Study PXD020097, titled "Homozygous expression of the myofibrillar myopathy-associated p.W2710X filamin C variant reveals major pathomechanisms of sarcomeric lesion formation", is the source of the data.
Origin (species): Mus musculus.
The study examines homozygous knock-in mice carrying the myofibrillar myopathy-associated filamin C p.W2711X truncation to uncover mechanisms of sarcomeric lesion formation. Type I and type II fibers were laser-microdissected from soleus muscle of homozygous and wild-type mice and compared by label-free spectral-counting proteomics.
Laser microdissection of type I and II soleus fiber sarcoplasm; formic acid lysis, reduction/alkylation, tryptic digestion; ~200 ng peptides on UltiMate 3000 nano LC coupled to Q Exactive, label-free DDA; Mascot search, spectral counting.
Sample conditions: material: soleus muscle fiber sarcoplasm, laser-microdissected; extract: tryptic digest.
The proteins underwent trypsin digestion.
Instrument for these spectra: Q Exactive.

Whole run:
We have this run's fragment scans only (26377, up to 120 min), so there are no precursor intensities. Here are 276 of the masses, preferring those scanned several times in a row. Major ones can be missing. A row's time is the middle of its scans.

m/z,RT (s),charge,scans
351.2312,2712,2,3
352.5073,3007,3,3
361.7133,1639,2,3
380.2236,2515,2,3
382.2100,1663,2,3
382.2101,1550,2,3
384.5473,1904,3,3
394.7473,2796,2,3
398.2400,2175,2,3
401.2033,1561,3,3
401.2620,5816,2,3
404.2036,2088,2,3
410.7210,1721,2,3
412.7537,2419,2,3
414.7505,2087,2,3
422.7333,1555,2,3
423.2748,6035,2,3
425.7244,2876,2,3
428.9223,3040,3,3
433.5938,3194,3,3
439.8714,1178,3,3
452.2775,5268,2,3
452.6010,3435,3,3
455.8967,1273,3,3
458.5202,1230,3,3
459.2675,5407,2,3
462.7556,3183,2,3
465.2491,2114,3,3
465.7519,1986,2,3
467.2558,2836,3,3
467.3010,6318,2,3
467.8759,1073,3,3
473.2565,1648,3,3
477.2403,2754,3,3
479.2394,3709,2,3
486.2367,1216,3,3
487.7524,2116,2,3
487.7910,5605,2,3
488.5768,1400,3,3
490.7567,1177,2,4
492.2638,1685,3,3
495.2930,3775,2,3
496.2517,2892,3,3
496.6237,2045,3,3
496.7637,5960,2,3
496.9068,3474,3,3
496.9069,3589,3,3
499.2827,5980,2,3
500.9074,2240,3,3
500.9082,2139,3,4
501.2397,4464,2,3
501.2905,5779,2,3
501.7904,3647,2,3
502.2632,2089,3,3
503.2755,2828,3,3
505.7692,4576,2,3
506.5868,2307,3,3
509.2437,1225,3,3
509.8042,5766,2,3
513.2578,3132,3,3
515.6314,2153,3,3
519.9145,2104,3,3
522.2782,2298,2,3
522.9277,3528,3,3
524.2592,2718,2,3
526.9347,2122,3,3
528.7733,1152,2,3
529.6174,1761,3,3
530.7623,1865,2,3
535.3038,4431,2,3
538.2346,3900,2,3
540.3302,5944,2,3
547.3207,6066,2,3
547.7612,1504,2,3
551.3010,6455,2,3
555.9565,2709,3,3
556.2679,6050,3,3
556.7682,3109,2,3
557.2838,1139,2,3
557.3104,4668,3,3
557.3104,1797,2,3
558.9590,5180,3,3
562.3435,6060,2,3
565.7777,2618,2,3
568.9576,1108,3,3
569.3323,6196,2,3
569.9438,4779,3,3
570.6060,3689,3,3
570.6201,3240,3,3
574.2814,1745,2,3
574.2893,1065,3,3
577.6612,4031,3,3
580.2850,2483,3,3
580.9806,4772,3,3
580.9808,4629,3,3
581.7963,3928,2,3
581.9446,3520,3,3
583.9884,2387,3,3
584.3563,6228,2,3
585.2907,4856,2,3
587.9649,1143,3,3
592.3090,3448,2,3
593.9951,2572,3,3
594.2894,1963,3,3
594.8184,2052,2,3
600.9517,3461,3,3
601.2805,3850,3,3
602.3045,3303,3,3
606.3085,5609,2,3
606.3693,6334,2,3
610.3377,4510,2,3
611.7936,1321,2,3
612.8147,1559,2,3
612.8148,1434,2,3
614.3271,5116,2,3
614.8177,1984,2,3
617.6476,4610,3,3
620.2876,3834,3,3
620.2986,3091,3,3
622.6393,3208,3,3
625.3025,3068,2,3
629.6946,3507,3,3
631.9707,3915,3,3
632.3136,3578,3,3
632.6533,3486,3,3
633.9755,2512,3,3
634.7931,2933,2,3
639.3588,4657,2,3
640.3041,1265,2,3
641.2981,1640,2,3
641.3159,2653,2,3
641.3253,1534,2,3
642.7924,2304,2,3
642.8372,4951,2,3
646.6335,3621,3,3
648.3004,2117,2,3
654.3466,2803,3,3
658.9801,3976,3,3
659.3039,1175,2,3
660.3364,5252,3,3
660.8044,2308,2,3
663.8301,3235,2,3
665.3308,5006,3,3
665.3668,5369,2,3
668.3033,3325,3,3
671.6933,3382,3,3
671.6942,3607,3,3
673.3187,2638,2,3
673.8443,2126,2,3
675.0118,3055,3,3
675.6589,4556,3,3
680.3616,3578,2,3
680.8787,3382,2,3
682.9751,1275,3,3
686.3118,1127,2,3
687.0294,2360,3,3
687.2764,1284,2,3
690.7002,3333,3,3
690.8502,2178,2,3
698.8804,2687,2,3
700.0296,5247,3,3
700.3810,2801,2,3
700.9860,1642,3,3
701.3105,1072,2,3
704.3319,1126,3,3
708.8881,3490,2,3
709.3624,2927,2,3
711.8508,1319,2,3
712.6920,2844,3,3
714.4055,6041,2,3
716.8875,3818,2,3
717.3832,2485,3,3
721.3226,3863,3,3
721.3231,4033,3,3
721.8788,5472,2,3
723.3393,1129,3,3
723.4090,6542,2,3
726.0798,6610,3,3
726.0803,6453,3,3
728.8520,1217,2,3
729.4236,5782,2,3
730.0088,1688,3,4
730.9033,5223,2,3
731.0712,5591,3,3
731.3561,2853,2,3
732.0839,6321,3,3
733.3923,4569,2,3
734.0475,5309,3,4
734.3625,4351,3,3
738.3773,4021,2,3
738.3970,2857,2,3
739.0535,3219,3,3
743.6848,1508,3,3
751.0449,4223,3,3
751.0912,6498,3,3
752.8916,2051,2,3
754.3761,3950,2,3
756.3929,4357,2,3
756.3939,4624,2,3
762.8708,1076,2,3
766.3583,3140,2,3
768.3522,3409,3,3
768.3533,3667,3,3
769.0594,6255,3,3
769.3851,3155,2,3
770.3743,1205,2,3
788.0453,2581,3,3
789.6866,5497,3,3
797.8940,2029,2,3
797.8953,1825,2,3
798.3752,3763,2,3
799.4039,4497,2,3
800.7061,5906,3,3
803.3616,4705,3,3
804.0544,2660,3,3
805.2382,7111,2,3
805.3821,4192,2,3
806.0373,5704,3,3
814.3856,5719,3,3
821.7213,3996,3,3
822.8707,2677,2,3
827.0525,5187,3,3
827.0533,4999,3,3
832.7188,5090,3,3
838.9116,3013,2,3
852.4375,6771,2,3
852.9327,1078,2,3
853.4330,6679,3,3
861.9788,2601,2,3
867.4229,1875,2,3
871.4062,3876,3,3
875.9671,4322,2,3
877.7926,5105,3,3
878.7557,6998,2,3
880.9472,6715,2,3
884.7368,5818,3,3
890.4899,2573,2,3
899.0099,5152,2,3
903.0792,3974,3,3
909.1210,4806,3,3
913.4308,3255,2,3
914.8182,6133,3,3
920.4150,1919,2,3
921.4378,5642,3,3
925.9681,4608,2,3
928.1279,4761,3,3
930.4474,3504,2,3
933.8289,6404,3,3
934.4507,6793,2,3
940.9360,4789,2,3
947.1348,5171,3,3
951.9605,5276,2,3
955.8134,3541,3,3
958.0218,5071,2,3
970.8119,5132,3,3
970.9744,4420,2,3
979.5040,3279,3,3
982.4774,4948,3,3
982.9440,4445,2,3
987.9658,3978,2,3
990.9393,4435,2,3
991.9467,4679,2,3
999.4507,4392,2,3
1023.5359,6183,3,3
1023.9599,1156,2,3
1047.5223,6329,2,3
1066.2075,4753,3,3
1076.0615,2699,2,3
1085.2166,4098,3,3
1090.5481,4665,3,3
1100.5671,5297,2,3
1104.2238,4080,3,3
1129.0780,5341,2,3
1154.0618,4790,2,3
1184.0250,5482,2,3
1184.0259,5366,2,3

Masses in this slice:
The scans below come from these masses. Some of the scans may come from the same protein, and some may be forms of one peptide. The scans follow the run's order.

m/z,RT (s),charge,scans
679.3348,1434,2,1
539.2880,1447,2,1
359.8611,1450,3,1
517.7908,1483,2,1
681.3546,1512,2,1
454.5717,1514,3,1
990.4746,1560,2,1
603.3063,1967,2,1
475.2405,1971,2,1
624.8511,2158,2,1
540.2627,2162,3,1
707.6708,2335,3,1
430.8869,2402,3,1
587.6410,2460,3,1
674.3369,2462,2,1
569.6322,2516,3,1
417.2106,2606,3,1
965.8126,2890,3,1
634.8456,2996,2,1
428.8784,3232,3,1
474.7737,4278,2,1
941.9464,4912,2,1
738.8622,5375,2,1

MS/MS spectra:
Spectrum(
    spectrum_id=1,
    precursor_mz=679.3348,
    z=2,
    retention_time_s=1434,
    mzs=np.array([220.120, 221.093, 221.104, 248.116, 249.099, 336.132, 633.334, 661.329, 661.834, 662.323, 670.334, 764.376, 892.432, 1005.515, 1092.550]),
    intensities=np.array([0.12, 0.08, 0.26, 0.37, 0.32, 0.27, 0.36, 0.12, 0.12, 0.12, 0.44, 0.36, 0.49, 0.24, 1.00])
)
Annotated peaks:
1092.550: y10
892.432: y8
670.334: parent-H2O 2+
248.116: b2-H2O
764.376: y7
633.334: y6
249.099: b2-NH3
336.132: b3-NH3
1005.515: y9
Top candidate: QHSLQMGSSVQR
P(correct): 90%

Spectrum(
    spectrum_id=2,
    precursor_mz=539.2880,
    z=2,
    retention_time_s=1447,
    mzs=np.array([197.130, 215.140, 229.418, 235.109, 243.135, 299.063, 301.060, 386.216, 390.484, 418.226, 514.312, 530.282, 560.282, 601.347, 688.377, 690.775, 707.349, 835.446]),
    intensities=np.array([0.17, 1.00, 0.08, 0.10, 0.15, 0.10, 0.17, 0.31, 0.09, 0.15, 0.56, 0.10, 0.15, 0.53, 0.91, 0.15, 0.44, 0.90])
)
Annotated peaks:
215.140: a2
688.377: y6
835.446: y7
514.312: y4
601.347: y5
243.135: b2
418.226: y7 2+
235.109: int FS
530.282: parent-H2O 2+
Top candidate: EIFSSPNRK
P(correct): 99%

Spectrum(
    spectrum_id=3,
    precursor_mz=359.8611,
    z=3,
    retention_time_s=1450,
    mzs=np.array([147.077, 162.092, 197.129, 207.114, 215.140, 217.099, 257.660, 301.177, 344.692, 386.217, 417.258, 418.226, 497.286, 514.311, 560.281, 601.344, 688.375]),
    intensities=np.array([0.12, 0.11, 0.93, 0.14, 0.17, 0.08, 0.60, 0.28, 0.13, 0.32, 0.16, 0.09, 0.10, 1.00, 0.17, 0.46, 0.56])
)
The same neutral mass as scan 2, at another charge and at about the same time. The peaks in common include scan 2's y4, y5, y6 and y7 2+.
Annotated peaks:
514.311: y4
257.660: y4 2+
688.375: y6
601.344: y5
301.177: y5 2+
215.140: a2
417.258: y3
344.692: y6 2+
497.286: y4-NH3
418.226: y7 2+
Top candidate: EIFSSPNRK
P(correct): 99%

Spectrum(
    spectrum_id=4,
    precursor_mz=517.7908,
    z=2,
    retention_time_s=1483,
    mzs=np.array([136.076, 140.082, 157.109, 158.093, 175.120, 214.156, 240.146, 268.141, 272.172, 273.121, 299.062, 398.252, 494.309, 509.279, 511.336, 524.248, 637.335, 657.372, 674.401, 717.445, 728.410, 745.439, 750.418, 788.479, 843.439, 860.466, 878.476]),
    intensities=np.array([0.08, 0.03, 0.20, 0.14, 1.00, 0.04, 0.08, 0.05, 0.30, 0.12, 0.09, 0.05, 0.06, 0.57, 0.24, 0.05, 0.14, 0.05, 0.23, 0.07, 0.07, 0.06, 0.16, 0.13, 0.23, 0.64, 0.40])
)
Annotated peaks:
175.120: y1
860.466: b7
509.279: parent-NH3 2+
878.476: y7
511.336: b4
843.439: b7-NH3
674.401: b5
157.109: y1-H2O
750.418: y6
158.093: y1-NH3
637.335: y5
273.121: y2-NH3
136.076: imm(Y)
728.410: b6-NH3
717.445: a6
745.439: b6
494.309: b4-NH3
398.252: b3
524.248: y4
657.372: b5-NH3
268.141: b2-NH3
Top candidate: RQILYADR
P(correct): 99%

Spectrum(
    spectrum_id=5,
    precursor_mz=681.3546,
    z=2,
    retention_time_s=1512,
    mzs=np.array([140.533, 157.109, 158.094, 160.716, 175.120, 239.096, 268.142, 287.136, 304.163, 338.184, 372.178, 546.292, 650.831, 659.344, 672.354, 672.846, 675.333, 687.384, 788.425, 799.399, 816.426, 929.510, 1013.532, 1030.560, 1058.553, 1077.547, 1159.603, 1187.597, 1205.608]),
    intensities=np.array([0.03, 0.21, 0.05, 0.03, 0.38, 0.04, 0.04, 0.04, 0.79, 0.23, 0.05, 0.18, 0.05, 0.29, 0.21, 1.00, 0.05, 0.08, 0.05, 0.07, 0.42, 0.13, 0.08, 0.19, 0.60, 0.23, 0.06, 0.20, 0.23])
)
Annotated peaks:
672.846: parent-NH3 2+
304.163: y2
1058.553: b9
816.426: b7
175.120: y1
1077.547: y9
1205.608: y10
157.109: y1-H2O
672.354: parent-H2O 2+
1187.597: b10
1030.560: a9
546.292: y4
929.510: b8
687.384: b6
799.399: b7-NH3
1159.603: a10
675.333: y5
158.094: y1-NH3
788.425: a7
372.178: int ELE
287.136: y2-NH3
268.142: b2-NH3
Top candidate: RQTTTVELEER
P(correct): 99%

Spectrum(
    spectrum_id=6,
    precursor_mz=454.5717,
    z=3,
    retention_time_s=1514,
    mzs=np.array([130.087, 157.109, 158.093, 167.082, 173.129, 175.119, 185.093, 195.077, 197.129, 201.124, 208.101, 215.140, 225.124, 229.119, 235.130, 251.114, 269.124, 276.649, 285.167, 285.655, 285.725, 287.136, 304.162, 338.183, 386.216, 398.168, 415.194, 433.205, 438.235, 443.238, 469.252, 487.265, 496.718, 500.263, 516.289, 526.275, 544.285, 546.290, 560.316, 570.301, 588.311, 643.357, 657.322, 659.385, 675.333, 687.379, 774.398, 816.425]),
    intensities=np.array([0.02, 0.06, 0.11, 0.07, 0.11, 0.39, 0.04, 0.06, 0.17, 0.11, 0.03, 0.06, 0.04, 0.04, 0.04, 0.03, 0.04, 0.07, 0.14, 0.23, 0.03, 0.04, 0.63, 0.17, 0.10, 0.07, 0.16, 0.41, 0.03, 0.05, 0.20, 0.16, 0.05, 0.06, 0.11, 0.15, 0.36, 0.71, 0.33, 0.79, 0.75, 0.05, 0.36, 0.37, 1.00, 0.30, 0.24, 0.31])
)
Same neutral mass as scan 5, at another charge and at about the same time. The peaks in common include scan 5's b6, b7, y1, y2, y4 and y5.
Annotated peaks:
675.333: y5
570.301: b5-H2O
588.311: b5
546.290: y4
304.162: y2
433.205: y3
175.119: y1
659.385: a6
657.322: y5-H2O
560.316: a5
816.425: b7
687.379: b6
774.398: y6
285.655: b5-H2O 2+
469.252: b4-H2O
415.194: y3-H2O
487.265: b4
285.167: b2
173.129: int TV-CO
201.124: int TV
158.093: y1-NH3
386.216: b3
157.109: y1-H2O
229.119: int VE
287.136: y2-NH3
235.130: b4-H2O 2+
208.101: y3-H2O 2+
Top candidate: RQTTTVELEER
P(correct): 99%

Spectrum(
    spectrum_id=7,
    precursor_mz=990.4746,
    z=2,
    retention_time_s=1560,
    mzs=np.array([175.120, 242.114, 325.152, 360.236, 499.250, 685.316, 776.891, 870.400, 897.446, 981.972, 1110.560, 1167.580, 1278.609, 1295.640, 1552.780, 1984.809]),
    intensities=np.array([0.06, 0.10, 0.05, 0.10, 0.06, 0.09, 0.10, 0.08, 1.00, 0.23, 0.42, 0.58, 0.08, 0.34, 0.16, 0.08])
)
Annotated peaks:
897.446: y19 2+
1167.580: y12
1110.560: y11
1295.640: y13
981.972: parent-NH3 2+
1552.780: y16
360.236: y3
776.891: y16 2+
242.114: int P(ox)GA
685.316: b8
1278.609: y13-NH3
870.400: b10
175.120: y1
499.250: int P(ox)GATGV
325.152: int GPP(ox)G
Top candidate: GEP(ox)GATGVQGPP(ox)GPAGEEGKR
P(correct): 35%

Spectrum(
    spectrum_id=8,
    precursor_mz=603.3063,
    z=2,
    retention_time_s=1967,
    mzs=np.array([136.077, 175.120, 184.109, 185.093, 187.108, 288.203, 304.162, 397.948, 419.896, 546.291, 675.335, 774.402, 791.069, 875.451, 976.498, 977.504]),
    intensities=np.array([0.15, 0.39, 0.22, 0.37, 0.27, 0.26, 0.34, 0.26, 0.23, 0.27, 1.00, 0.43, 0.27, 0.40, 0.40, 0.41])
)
Compared with scan 6, the neutral mass is about 156.10 Da lighter. Recurring here: scan 6's y1, y2, y4, y5 and y6.
Annotated peaks:
675.335: y5
774.402: y6
977.504: y8 M+1
875.451: y7
976.498: y8
175.120: y1
304.162: y2
546.291: y4
Top candidate: QTTTVELEER
P(correct): 99%

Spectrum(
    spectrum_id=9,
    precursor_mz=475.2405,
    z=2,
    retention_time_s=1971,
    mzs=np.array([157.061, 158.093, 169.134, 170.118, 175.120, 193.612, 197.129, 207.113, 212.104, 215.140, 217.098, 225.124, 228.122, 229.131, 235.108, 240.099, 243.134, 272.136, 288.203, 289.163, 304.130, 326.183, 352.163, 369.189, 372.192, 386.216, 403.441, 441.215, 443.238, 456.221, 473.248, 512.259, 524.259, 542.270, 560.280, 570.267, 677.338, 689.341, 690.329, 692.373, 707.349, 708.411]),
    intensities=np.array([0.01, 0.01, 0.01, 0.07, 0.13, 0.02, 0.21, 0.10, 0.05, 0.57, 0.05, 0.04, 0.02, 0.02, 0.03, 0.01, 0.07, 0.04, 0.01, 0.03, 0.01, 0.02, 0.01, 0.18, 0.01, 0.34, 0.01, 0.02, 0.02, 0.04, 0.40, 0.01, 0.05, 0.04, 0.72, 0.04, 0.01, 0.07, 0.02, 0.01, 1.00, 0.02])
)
Relative to scan 2, this peptide measures about 128.10 Da lighter. Shared peaks include scan 2's b2. Moved by the same mass: that scan's y4 to 386.216 (y3 here), y5 to 473.248 (y4 here), y6 to 560.280 (y5 here), y7 to 707.349 (y6 here).
Annotated peaks:
707.349: y6
560.280: y5
215.140: a2
473.248: y4
386.216: y3
369.189: y3-NH3
175.120: y1
207.113: int FS-CO
689.341: y6-H2O
243.134: b2
212.104: int PN
217.098: int FS-H2O
456.221: y4-NH3
542.270: y5-H2O
225.124: b2-H2O
272.136: y2-NH3
235.108: int FS
289.163: y2
690.329: y6-NH3
228.122: y4-H2O 2+
158.093: y1-NH3
372.192: b3-H2O
Top candidate: EIFSSPNR
P(correct): 99%

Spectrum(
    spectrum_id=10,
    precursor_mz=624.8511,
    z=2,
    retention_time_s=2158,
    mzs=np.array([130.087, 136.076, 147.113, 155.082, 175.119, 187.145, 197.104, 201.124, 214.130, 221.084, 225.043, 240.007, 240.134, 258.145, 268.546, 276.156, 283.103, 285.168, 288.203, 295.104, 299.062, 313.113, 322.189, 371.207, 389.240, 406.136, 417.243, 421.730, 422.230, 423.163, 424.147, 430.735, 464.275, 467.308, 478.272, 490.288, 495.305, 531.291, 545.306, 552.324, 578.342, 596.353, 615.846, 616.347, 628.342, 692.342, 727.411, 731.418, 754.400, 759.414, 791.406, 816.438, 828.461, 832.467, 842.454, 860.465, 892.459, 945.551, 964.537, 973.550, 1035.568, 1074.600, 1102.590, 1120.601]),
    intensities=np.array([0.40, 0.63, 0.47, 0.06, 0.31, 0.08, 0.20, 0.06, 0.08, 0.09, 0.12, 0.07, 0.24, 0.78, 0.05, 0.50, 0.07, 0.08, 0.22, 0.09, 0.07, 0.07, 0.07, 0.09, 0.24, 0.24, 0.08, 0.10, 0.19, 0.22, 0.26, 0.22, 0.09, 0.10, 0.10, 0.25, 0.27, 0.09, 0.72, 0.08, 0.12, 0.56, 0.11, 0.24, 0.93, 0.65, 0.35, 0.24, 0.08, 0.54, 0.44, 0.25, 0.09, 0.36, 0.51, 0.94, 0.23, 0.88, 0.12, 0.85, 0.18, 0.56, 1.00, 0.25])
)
Annotated peaks:
1102.590: b10
860.465: b8
945.551: a9
973.550: b9
258.145: y2-H2O
136.076: imm(Y)
596.353: b6
1074.600: a10
759.414: b7
842.454: b8-H2O
276.156: y2
147.113: y1
130.087: y1-NH3
832.467: a8
495.305: b5
490.288: y4
731.418: a7
389.240: y3
430.735: b8 2+
197.104: b2-NH3
1035.568: y9
964.537: y8
578.342: b6-H2O
615.846: parent-H2O 2+
467.308: a5
421.730: b8-H2O 2+
371.207: b7-H2O 2+
214.130: b2
285.168: b3
754.400: y6
Top candidate: GRAPLTYTLEK
P(correct): 99%

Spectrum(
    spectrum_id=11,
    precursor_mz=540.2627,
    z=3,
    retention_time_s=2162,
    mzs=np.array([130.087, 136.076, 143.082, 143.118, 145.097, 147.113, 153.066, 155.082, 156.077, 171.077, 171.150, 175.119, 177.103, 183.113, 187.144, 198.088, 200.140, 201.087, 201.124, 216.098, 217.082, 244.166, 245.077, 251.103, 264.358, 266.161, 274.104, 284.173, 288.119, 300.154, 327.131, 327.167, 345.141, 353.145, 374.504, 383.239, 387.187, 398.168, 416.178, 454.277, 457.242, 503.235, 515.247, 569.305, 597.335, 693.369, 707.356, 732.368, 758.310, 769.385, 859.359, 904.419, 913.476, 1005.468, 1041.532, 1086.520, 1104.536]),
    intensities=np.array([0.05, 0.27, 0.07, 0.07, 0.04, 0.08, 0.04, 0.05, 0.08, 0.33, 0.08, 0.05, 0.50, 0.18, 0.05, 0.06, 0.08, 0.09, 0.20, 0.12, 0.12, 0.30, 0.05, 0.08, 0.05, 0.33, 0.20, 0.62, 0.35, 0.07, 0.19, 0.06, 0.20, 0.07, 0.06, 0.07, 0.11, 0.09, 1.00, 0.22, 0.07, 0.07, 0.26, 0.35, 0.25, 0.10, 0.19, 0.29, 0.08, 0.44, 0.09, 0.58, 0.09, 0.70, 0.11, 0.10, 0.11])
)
Annotated peaks:
416.178: b4
1005.468: y9
284.173: y2
904.419: y8
569.305: y5
288.119: int SEA
266.161: y2-H2O
732.368: y6
136.076: imm(Y)
515.247: b5
454.277: y4
274.104: int TGD
201.124: int VT
345.141: b3
327.131: b3-H2O
183.113: int VT-H2O
216.098: b2
217.082: int SE
1104.536: y10
387.187: int SEAV
1086.520: y10-H2O
201.087: int EA
398.168: b4-H2O
147.113: y1
503.235: y9 2+
383.239: y3
300.154: int EAV
198.088: b2-H2O
130.087: y1-NH3
Top candidate: (cam)-ASEAVVTGDYDAVHK
P(correct): 75%

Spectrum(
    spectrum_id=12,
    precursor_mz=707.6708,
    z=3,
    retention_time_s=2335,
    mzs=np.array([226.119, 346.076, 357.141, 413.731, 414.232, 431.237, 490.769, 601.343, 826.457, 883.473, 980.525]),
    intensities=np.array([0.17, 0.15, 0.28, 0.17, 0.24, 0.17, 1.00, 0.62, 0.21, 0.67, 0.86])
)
Annotated peaks:
490.769: y10 2+
980.525: y10
883.473: y9
601.343: y6
357.141: int P(ox)GAD
826.457: y8
413.731: y8 2+
431.237: y4
226.119: int PQ
Top candidate: GSP(ox)GADGPAGSP(ox)GTPGPQGIAGQR
P(correct): 35%

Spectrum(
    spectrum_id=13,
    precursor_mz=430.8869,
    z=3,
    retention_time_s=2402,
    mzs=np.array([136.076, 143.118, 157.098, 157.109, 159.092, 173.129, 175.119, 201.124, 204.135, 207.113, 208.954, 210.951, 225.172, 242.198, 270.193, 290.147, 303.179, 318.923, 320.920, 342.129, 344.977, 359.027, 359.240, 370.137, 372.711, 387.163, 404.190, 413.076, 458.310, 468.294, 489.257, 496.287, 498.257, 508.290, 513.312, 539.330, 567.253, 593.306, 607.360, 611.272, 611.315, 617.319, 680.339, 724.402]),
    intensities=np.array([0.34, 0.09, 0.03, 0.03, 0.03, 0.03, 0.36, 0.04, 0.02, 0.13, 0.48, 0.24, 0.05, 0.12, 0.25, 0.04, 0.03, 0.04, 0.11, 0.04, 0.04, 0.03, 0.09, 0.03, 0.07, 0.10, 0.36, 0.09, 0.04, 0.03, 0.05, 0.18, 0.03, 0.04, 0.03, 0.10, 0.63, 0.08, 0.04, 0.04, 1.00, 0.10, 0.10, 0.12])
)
Annotated peaks:
611.315: b5
567.253: y4
175.119: y1
404.190: y3
136.076: imm(Y)
270.193: b2
496.287: b4
242.198: a2
724.402: b6
680.339: y5
387.163: y3-NH3
593.306: b5-H2O
290.147: y2
342.129: int PED
468.294: a4
157.109: y1-H2O
Top candidate: RLPEDLYNDR
P(correct): 99%

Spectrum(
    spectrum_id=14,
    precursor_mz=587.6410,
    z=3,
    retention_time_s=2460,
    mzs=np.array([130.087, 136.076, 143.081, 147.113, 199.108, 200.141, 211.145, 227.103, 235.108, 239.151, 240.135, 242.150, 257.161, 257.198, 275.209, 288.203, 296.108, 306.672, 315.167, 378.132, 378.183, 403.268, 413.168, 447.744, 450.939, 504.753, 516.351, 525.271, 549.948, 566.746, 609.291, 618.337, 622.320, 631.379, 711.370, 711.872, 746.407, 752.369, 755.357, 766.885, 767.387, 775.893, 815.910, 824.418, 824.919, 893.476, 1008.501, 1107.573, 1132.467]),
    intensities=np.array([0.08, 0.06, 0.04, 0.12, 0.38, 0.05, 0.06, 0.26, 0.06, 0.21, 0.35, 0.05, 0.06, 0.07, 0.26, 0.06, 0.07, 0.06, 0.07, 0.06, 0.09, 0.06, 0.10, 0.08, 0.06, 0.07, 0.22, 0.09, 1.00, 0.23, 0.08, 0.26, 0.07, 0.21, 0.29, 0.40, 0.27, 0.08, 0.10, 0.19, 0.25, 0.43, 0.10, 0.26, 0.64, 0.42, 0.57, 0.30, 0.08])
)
Annotated peaks:
549.948: y14 3+
1008.501: y8
775.893: y13 2+
893.476: y7
711.872: y12 2+ M+1
199.108: int PE-CO
1107.573: y9
711.370: y12 2+
746.407: y6
227.103: int PE
275.209: y2
824.418: y14 2+
618.337: y10 2+
767.387: y13-H2O 2+ M+1
516.351: y4
631.379: y5
766.885: y13-H2O 2+
147.113: y1
413.168: int PEGE
815.910: y14-NH3 2+
130.087: y1-NH3
504.753: y8 2+
315.167: int GEK
257.198: y2-H2O
211.145: b2
378.132: int DFD
257.161: int QK
403.268: y3
242.150: int IQ
Top candidate: IPEGEKVDFDDIQKK
P(correct): 99%

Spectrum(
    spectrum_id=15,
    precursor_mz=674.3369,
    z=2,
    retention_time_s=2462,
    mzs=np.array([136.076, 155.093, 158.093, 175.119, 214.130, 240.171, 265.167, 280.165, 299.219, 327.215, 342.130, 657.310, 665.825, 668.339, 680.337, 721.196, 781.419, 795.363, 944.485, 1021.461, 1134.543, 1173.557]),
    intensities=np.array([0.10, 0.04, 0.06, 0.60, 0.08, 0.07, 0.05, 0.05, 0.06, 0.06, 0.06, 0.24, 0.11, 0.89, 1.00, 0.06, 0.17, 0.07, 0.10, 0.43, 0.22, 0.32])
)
Against scan 13, the neutral mass is about 57.02 Da heavier. The peaks in common include scan 13's y1 and y5. Moved by the same mass: that scan's b2 to 327.215, b5 to 668.339, b6 to 781.419.
Annotated peaks:
680.337: y5
668.339: b5
175.119: y1
1021.461: y8
1173.557: b9
1134.543: y9
781.419: b6
665.825: parent-NH3 2+
944.485: b7
136.076: imm(Y)
214.130: b1
795.363: y6
158.093: y1-NH3
327.215: b2
342.130: int PED
299.219: a2
Top candidate: (cam)-RLPEDLYNDR
P(correct): 90%

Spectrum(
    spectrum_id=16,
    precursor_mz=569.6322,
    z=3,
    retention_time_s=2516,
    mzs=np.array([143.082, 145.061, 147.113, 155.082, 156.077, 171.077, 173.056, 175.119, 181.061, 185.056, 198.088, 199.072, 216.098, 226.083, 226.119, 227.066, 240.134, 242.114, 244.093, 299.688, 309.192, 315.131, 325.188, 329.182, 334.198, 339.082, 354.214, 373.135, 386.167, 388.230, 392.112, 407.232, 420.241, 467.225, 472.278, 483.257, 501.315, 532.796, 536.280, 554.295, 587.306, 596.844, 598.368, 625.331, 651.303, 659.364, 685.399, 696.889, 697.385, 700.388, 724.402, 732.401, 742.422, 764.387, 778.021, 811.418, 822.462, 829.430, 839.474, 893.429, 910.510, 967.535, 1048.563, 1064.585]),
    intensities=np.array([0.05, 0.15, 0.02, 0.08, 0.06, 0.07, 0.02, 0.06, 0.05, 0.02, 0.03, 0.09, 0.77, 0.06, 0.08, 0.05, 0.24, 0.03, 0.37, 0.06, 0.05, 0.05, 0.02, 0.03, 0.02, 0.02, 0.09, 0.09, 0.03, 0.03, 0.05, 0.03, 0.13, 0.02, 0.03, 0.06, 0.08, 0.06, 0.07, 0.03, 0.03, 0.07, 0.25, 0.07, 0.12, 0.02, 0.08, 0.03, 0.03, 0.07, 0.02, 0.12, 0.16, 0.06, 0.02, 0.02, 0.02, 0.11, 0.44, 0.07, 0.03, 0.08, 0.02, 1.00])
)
Annotated peaks:
1064.585: y11
216.098: a2
839.474: y8
244.093: b2
598.368: y5
742.422: y7
145.061: a1
420.241: y8 2+
732.401: y15 2+
354.214: int KPGA
685.399: y6
967.535: y10
226.119: int PGA
155.082: int PG
501.315: y4
596.844: y12 2+
532.796: y11 2+
226.083: b2-H2O
175.119: y1
299.688: y5 2+
143.082: int AA
315.131: b3
697.385: y14 2+ M+1
386.167: b4
910.510: y9
388.230: y3
329.182: int AEK
696.889: y14 2+
242.114: int PGS
173.056: b1
325.188: int PLN
467.225: int PGAPGS
334.198: y6-H2O 2+
Top candidate: (cam)-DAAAEKPGAPGSPLNVR
P(correct): 85%

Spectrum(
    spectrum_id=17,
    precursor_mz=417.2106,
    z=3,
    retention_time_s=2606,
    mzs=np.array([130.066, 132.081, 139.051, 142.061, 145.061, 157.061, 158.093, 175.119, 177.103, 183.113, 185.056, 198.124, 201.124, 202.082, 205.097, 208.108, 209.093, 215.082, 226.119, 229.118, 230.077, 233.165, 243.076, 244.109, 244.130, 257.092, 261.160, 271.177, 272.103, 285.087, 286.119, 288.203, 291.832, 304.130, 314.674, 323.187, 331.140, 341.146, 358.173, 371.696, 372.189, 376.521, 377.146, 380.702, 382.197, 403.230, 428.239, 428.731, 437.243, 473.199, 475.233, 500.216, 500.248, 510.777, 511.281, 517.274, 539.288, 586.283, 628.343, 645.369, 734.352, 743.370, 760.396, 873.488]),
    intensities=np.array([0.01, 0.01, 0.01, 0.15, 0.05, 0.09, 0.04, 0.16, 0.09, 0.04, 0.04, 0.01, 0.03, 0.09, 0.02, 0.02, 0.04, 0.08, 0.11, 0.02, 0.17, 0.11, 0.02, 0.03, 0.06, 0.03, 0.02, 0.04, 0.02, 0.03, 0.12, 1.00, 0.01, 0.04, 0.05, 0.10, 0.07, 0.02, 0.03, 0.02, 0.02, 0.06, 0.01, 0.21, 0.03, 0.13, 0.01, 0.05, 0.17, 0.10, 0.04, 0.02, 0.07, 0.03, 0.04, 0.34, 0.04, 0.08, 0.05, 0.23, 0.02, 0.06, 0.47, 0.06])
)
Annotated peaks:
288.203: y2
437.243: y8 2+
230.077: b2
175.119: y1
202.082: a2
873.488: y8
428.731: y8-NH3 2+
271.177: y2-NH3
158.093: y1-NH3
510.777: y9 2+
377.146: b3
428.239: y8-H2O 2+
291.832: y8 3+
Top candidate: DNFAQDLGTLR
P(correct): 85%

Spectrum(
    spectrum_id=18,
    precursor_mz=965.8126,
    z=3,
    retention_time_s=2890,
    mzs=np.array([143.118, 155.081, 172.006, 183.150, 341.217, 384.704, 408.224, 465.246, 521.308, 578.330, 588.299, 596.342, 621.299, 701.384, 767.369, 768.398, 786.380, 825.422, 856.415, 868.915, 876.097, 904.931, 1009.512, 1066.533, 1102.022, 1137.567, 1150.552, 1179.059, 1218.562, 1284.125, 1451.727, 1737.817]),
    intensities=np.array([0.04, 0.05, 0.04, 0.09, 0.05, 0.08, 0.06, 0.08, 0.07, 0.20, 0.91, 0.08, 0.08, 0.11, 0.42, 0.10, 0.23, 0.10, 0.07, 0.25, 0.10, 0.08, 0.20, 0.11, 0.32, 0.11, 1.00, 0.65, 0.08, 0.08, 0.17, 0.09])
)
Annotated peaks:
1150.552: y26 2+
1179.059: y27 2+
1102.022: y25 2+
868.915: y19 2+
1009.512: y11
578.330: b7-H2O
1451.727: y16
1066.533: y12
1137.567: y13
768.398: y8
825.422: y9
596.342: b7
1284.125: y29 2+
384.704: y8 2+
521.308: b6-H2O
408.224: b5-H2O
155.081: int GP
143.118: a2
Top candidate: GLTGPIGPP(ox)GPAGAP(ox)GDKGEAGPSGPP(ox)GPTGAR
P(correct): 30%

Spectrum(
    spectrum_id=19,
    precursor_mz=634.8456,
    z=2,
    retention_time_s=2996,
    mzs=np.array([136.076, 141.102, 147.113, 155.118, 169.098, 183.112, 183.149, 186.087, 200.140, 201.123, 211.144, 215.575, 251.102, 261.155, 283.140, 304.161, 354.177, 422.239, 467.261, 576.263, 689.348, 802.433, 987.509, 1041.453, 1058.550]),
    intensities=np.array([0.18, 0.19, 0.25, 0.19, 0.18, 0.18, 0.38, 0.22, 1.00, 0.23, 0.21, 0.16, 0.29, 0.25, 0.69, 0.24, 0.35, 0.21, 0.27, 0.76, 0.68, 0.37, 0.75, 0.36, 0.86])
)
Annotated peaks:
1058.550: y10
576.263: y5
987.509: y9
283.140: int PAN
689.348: y6
183.149: a2
802.433: y7
354.177: int PANA
467.261: b5
147.113: y1
261.155: y2
186.087: int AN
211.144: b2
141.102: int PA-CO
169.098: int PA
Top candidate: LPANALLGEENK
P(correct): 99%

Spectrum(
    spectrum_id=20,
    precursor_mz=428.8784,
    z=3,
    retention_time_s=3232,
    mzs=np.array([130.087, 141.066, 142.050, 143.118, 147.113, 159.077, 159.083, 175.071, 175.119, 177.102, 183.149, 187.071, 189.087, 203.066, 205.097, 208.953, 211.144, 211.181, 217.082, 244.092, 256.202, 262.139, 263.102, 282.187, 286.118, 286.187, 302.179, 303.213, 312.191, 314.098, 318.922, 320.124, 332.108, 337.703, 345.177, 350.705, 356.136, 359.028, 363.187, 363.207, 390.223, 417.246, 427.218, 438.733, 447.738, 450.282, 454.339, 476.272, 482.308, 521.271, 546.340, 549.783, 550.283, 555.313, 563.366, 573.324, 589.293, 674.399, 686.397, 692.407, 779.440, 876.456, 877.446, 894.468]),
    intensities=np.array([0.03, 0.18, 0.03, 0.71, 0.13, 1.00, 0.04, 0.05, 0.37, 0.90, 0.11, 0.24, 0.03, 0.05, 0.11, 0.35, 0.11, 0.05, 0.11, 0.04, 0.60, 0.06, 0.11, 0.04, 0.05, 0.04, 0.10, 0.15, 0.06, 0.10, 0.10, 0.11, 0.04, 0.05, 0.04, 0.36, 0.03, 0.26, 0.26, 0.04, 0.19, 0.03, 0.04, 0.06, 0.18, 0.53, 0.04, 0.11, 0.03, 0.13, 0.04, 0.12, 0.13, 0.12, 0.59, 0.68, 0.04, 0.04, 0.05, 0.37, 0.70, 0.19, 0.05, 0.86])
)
Annotated peaks:
159.077: a2
177.102: int GF-CO
894.468: y7
779.440: y6
563.366: y4
450.282: y3
175.119: y1
692.407: y5
187.071: b2
390.223: y6 2+
876.456: y7-H2O
447.738: y7 2+
303.213: y2
550.283: y9 2+ M+1
521.271: y8 2+
549.783: y9 2+
205.097: int GF
320.124: int GFD
217.082: int SE
263.102: int FD
314.098: int DSE-H2O
438.733: y7-H2O 2+
175.071: int DS-CO
877.446: y7-NH3
337.703: y5-H2O 2+
203.066: int DS
244.092: b3
674.399: y5-H2O
282.187: y4 2+
546.340: y4-NH3
332.108: int DSE
286.187: y2-NH3
189.087: int SE-CO
Top candidate: DAGFDSEIFKR
P(correct): 99%

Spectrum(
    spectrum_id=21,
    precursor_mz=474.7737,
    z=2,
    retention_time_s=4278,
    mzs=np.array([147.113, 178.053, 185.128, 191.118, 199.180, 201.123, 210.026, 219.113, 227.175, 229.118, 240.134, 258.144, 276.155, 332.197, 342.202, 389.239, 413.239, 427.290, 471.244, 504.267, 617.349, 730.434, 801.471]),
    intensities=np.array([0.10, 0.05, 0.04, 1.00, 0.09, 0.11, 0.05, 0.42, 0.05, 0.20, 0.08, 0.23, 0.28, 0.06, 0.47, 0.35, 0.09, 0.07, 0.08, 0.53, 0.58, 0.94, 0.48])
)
Annotated peaks:
191.118: a2
730.434: y6
617.349: y5
504.267: y4
801.471: y7
342.202: int LLD
219.113: b2
389.239: y3
276.155: y2
258.144: y2-H2O
229.118: int LD
201.123: int LD-CO
147.113: y1
413.239: int ALLD
199.180: int LL-CO
471.244: int LDLE
332.197: b3
227.175: int LL
185.128: int AL
Top candidate: FALLDLEK
P(correct): 99%

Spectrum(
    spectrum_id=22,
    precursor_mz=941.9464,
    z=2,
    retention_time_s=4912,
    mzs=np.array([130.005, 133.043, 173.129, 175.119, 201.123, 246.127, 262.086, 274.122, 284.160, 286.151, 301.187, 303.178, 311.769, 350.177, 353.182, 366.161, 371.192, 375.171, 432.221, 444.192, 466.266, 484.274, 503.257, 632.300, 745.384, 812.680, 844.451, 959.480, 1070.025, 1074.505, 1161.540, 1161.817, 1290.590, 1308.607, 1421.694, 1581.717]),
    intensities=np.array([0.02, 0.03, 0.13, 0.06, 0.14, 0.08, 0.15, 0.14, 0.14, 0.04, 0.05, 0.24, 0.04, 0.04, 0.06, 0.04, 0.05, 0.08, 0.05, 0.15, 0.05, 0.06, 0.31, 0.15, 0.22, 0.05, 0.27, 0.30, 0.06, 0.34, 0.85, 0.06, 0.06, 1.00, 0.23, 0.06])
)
Annotated peaks:
1308.607: y11
1161.540: y10
1074.505: y9
503.257: y4
959.480: y8
844.451: y7
303.178: y2
1421.694: y12
745.384: y6
444.192: b4-H2O
262.086: int TC(cam)
632.300: y5
284.160: b3-H2O
274.122: int C(cam)L
201.123: b2
173.129: a2
375.171: int LTC(cam)
246.127: int C(cam)L-CO
175.119: y1
1581.717: y13
1290.590: y11-H2O
432.221: y3
286.151: y2-NH3
133.043: imm(C(cam))
Top candidate: SLTC(cam)LFSDDVLEAEQR
P(correct): 99%

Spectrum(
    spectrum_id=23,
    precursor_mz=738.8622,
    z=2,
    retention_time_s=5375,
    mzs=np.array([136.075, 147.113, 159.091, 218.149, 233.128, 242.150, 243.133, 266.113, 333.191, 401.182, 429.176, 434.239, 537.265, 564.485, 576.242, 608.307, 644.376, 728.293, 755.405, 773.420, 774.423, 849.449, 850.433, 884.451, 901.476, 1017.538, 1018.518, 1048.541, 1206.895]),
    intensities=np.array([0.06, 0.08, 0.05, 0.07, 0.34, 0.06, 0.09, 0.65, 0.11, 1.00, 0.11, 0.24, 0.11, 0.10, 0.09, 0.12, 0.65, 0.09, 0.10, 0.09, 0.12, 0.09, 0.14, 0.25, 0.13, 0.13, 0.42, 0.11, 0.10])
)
Annotated peaks:
401.182: a4
266.113: b3
644.376: y5
884.451: y7-NH3
434.239: y3
901.476: y7
1048.541: y8
429.176: b4
333.191: y2
755.405: y6-H2O
773.420: y6
576.242: b5
147.113: y1
136.075: imm(Y)
159.091: imm(W)
Top candidate: (pyro)-QGPYFQEPLTWK
P(correct): 99%

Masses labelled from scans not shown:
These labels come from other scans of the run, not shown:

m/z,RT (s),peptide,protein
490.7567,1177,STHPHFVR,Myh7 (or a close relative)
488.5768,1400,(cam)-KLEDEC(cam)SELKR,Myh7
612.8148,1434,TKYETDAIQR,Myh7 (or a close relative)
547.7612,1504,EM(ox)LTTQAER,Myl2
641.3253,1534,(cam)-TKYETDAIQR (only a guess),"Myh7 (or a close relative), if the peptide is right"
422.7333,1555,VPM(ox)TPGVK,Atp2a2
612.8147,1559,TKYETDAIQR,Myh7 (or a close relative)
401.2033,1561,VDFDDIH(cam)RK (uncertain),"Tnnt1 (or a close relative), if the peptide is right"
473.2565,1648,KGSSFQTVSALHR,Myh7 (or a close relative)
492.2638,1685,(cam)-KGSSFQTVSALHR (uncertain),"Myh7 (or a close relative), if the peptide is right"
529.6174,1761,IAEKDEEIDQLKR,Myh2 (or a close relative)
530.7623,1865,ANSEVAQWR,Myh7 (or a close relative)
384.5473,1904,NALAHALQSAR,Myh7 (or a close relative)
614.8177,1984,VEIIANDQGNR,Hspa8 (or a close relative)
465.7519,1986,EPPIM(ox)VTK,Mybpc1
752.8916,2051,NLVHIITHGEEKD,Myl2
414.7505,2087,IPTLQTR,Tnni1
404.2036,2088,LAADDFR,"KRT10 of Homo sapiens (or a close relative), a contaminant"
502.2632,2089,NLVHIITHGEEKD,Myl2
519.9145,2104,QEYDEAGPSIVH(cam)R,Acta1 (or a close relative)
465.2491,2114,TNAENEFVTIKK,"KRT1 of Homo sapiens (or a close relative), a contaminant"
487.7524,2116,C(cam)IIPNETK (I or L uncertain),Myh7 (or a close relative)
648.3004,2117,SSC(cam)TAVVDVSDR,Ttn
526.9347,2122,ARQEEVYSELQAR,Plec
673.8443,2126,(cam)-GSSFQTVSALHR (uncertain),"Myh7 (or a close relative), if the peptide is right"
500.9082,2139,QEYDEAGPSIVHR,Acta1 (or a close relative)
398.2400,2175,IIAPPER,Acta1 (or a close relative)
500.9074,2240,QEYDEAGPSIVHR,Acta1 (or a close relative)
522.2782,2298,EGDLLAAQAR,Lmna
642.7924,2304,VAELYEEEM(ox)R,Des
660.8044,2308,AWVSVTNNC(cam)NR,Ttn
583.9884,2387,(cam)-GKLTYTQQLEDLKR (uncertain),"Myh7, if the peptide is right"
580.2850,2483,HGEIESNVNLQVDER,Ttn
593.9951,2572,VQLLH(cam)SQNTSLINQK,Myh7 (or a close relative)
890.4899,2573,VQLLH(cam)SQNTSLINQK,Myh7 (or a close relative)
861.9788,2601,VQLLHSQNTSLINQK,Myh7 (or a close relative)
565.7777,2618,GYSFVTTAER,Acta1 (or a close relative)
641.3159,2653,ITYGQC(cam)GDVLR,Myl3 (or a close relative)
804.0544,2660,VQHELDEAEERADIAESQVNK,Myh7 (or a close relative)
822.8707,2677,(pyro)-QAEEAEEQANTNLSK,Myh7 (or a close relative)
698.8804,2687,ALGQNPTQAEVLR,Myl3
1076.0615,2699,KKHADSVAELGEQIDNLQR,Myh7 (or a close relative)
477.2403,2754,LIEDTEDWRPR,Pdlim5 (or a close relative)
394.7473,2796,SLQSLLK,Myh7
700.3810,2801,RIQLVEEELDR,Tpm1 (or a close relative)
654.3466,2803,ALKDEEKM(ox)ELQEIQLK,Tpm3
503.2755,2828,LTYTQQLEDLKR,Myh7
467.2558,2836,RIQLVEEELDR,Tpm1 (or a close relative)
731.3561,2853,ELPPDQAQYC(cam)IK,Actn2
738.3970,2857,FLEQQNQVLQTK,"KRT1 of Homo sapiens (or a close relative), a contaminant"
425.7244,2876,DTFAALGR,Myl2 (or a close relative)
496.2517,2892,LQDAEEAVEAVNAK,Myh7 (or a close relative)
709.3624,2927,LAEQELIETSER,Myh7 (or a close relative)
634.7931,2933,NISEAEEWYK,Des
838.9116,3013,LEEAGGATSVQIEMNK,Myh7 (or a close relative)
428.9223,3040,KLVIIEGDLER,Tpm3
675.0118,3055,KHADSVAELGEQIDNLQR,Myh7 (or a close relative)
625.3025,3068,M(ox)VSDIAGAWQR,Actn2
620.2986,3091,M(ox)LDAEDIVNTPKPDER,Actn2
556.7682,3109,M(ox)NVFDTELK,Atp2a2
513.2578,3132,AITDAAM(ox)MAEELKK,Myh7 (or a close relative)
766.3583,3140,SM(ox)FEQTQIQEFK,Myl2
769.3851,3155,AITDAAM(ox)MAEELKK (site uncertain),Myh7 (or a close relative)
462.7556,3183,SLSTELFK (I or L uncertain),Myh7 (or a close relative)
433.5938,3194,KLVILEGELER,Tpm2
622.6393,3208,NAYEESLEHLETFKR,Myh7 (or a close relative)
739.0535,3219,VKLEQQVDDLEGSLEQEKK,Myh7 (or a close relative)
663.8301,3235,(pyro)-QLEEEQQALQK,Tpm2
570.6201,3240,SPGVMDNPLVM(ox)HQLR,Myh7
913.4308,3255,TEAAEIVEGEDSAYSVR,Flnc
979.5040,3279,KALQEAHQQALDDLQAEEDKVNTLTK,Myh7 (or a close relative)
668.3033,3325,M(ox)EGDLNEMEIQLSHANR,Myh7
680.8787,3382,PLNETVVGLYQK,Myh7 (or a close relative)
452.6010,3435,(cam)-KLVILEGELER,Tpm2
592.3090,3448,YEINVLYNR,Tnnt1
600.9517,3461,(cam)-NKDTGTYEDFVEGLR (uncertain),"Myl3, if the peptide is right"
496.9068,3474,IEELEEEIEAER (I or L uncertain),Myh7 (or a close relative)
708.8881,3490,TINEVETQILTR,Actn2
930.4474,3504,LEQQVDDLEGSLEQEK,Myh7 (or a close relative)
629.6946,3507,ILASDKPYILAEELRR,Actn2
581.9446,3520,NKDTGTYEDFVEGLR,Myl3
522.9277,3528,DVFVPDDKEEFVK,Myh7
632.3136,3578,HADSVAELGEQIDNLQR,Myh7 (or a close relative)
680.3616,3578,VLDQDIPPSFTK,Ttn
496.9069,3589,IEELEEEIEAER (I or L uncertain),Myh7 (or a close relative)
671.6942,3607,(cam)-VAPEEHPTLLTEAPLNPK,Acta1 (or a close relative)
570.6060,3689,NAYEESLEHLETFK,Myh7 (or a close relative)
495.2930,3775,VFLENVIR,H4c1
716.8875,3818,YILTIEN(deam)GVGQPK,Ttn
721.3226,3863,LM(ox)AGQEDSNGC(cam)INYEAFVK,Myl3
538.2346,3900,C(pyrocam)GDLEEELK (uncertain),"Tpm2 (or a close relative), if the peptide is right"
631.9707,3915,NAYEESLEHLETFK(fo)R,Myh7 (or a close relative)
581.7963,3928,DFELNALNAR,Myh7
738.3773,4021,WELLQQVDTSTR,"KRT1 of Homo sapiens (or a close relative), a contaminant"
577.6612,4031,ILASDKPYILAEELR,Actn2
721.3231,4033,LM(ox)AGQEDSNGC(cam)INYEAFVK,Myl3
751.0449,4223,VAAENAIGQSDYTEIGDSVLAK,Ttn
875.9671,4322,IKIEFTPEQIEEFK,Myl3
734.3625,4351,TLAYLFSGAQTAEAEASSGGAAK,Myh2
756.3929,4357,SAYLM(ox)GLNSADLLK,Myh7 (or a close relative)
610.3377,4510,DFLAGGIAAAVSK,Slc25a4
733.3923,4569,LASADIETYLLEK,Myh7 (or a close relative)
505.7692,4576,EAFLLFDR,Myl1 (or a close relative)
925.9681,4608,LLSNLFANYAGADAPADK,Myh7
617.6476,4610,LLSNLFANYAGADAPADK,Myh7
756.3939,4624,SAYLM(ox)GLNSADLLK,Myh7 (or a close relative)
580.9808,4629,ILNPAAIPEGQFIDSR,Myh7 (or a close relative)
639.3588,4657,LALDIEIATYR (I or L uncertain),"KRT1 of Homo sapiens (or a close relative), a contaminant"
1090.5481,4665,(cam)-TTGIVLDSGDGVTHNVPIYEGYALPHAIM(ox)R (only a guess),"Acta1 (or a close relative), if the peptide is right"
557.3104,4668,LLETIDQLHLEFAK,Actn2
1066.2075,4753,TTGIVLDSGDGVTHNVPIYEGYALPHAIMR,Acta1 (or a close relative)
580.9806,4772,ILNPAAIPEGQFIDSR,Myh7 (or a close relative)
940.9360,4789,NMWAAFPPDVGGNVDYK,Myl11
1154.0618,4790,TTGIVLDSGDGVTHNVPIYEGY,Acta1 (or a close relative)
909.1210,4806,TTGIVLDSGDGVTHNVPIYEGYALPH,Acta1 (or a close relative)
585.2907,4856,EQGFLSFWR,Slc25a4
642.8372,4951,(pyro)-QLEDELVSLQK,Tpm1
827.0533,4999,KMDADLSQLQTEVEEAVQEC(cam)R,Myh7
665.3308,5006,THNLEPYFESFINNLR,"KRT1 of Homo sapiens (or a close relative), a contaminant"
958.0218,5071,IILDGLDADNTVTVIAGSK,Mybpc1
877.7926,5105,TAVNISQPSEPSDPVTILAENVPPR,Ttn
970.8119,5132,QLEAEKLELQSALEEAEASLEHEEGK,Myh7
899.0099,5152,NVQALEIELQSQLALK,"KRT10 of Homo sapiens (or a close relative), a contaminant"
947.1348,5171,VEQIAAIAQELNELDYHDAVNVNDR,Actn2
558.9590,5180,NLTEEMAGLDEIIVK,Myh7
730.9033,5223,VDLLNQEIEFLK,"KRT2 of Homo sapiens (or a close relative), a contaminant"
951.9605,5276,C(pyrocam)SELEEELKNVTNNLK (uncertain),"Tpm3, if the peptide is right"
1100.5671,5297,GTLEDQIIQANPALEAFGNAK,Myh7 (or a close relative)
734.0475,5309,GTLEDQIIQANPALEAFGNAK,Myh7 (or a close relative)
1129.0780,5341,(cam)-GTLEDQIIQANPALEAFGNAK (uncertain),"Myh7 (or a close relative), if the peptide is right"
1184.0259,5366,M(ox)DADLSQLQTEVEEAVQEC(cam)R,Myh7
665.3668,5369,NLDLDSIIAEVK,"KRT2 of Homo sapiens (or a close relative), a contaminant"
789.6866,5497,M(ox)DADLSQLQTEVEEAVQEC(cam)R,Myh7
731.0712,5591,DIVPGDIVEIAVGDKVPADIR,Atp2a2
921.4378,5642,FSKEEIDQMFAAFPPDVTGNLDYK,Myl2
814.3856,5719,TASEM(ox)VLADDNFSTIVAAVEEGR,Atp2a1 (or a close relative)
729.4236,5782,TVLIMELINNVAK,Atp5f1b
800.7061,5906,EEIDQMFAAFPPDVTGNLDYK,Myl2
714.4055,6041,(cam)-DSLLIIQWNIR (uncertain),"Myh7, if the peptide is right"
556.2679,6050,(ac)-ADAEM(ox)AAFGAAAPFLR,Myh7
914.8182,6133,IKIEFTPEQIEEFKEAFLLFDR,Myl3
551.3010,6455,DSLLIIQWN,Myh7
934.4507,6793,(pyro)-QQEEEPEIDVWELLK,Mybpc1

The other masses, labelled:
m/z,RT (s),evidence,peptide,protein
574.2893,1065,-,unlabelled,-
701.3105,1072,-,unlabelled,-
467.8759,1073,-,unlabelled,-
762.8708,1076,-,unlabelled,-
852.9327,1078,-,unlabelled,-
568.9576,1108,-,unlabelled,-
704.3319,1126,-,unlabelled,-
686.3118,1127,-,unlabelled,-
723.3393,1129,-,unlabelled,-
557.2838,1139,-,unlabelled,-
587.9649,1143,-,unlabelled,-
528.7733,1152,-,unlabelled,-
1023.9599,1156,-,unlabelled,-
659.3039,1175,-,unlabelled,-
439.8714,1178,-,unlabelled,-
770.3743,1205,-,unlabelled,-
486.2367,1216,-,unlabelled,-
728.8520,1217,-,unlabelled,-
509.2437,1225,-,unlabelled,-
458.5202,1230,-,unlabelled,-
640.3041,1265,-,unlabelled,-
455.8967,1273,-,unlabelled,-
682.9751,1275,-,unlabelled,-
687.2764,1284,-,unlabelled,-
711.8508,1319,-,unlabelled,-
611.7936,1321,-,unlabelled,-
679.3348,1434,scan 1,QHSLQMGSSVQR,Myom3
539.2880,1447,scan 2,EIFSSPNRK,Myom3
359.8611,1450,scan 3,EIFSSPNRK,Myom3
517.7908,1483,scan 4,RQILYADR,Myom3
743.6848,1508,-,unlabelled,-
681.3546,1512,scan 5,RQTTTVELEER,Myom3
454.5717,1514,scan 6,RQTTTVELEER,Myom3
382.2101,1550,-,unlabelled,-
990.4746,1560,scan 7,GEP(ox)GATGVQGPP(ox)GPAGEEGKR (only a guess),"Col1a1, if the peptide is right"
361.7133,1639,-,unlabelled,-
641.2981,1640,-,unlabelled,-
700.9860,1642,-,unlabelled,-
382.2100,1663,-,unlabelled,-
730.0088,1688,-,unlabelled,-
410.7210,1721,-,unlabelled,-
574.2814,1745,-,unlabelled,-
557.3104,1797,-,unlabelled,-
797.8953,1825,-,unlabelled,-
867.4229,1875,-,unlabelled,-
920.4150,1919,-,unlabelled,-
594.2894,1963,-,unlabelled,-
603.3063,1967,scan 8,QTTTVELEER,Myom3
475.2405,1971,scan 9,EIFSSPNR,Myom3
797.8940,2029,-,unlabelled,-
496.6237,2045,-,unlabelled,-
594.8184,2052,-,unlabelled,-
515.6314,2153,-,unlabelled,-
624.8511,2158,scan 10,GRAPLTYTLEK,Myom3
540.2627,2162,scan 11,(cam)-ASEAVVTGDYDAVHK (uncertain),"Myom3, if the peptide is right"
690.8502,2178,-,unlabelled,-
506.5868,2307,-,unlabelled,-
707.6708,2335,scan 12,GSP(ox)GADGPAGSP(ox)GTPGPQGIAGQR (only a guess),"Col1a1, if the peptide is right"
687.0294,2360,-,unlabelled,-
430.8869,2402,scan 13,RLPEDLYNDR,Uqcrb
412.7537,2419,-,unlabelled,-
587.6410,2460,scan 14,IPEGEKVDFDDIQKK,Tnnt3
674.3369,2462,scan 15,(cam)-RLPEDLYNDR,Uqcrb
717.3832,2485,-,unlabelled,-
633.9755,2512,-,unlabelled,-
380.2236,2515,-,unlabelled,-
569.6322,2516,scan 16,(cam)-DAAAEKPGAPGSPLNVR,Myom3
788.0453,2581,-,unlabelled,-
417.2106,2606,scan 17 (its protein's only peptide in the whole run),DNFAQDLGTLR,Gfap (rests on one peptide)
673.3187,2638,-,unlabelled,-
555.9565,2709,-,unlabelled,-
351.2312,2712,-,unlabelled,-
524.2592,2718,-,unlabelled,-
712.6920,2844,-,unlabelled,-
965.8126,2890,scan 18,GLTGPIGPP(ox)GPAGAP(ox)GDKGEAGPSGPP(ox)GPTGAR (only a guess),"Col1a1, if the peptide is right"
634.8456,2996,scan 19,LPANALLGEENK,Acadl
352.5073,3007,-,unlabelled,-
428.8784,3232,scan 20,DAGFDSEIFKR,Myom3
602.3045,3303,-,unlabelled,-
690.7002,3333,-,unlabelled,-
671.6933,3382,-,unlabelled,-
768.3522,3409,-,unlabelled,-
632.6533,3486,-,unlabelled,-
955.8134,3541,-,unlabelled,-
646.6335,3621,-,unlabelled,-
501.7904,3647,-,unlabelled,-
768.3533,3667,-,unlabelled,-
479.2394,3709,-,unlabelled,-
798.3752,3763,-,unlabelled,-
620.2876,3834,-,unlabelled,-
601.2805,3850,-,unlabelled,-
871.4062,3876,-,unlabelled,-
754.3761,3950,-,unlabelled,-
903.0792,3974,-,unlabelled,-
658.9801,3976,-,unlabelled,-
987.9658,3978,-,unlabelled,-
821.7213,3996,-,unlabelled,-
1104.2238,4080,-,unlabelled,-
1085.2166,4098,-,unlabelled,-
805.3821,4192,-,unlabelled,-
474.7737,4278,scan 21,FALLDLEK,Myom3
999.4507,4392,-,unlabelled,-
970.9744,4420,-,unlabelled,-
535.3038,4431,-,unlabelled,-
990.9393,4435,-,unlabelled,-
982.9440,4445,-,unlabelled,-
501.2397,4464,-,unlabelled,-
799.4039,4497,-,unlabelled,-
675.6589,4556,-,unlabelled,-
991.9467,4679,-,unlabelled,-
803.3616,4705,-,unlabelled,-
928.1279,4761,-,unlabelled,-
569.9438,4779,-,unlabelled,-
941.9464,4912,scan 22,SLTC(cam)LFSDDVLEAEQR,Myom3
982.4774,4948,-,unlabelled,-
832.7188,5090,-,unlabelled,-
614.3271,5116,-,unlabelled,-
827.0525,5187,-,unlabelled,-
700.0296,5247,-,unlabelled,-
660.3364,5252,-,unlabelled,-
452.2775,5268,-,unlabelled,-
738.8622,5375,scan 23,(pyro)-QGPYFQEPLTWK,Myom3
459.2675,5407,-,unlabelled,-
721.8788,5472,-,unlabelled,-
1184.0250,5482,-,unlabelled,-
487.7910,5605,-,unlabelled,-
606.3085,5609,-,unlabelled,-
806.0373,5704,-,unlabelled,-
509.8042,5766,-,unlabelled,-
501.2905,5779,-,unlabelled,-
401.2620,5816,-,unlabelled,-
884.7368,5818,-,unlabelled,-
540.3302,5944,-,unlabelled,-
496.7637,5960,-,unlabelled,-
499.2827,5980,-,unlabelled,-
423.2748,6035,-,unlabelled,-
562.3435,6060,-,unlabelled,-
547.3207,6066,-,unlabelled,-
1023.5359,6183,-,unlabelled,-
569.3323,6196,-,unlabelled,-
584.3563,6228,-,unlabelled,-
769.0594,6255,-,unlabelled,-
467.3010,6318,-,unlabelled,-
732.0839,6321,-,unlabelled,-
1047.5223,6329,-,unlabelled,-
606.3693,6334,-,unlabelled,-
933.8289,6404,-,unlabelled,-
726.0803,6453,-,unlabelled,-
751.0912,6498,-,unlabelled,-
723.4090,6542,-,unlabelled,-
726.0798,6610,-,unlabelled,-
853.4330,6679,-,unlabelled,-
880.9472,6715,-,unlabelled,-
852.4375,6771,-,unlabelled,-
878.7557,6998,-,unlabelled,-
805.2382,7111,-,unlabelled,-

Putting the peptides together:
- Scans 1, 2, 3, 4, 5, 6, 8, 9, 10, 16, 20, 21, 22 and 23: 12 peptides of Myomesin-3 (Myom3, A2ABU4). These scans cover residues 37-48, 87-97, 254-264, 289-304, 320-327, 365-381, 529-539, 561-568, 1047-1055 and 1120-1131 of its 1439 residues. Scan 11 may belong here too.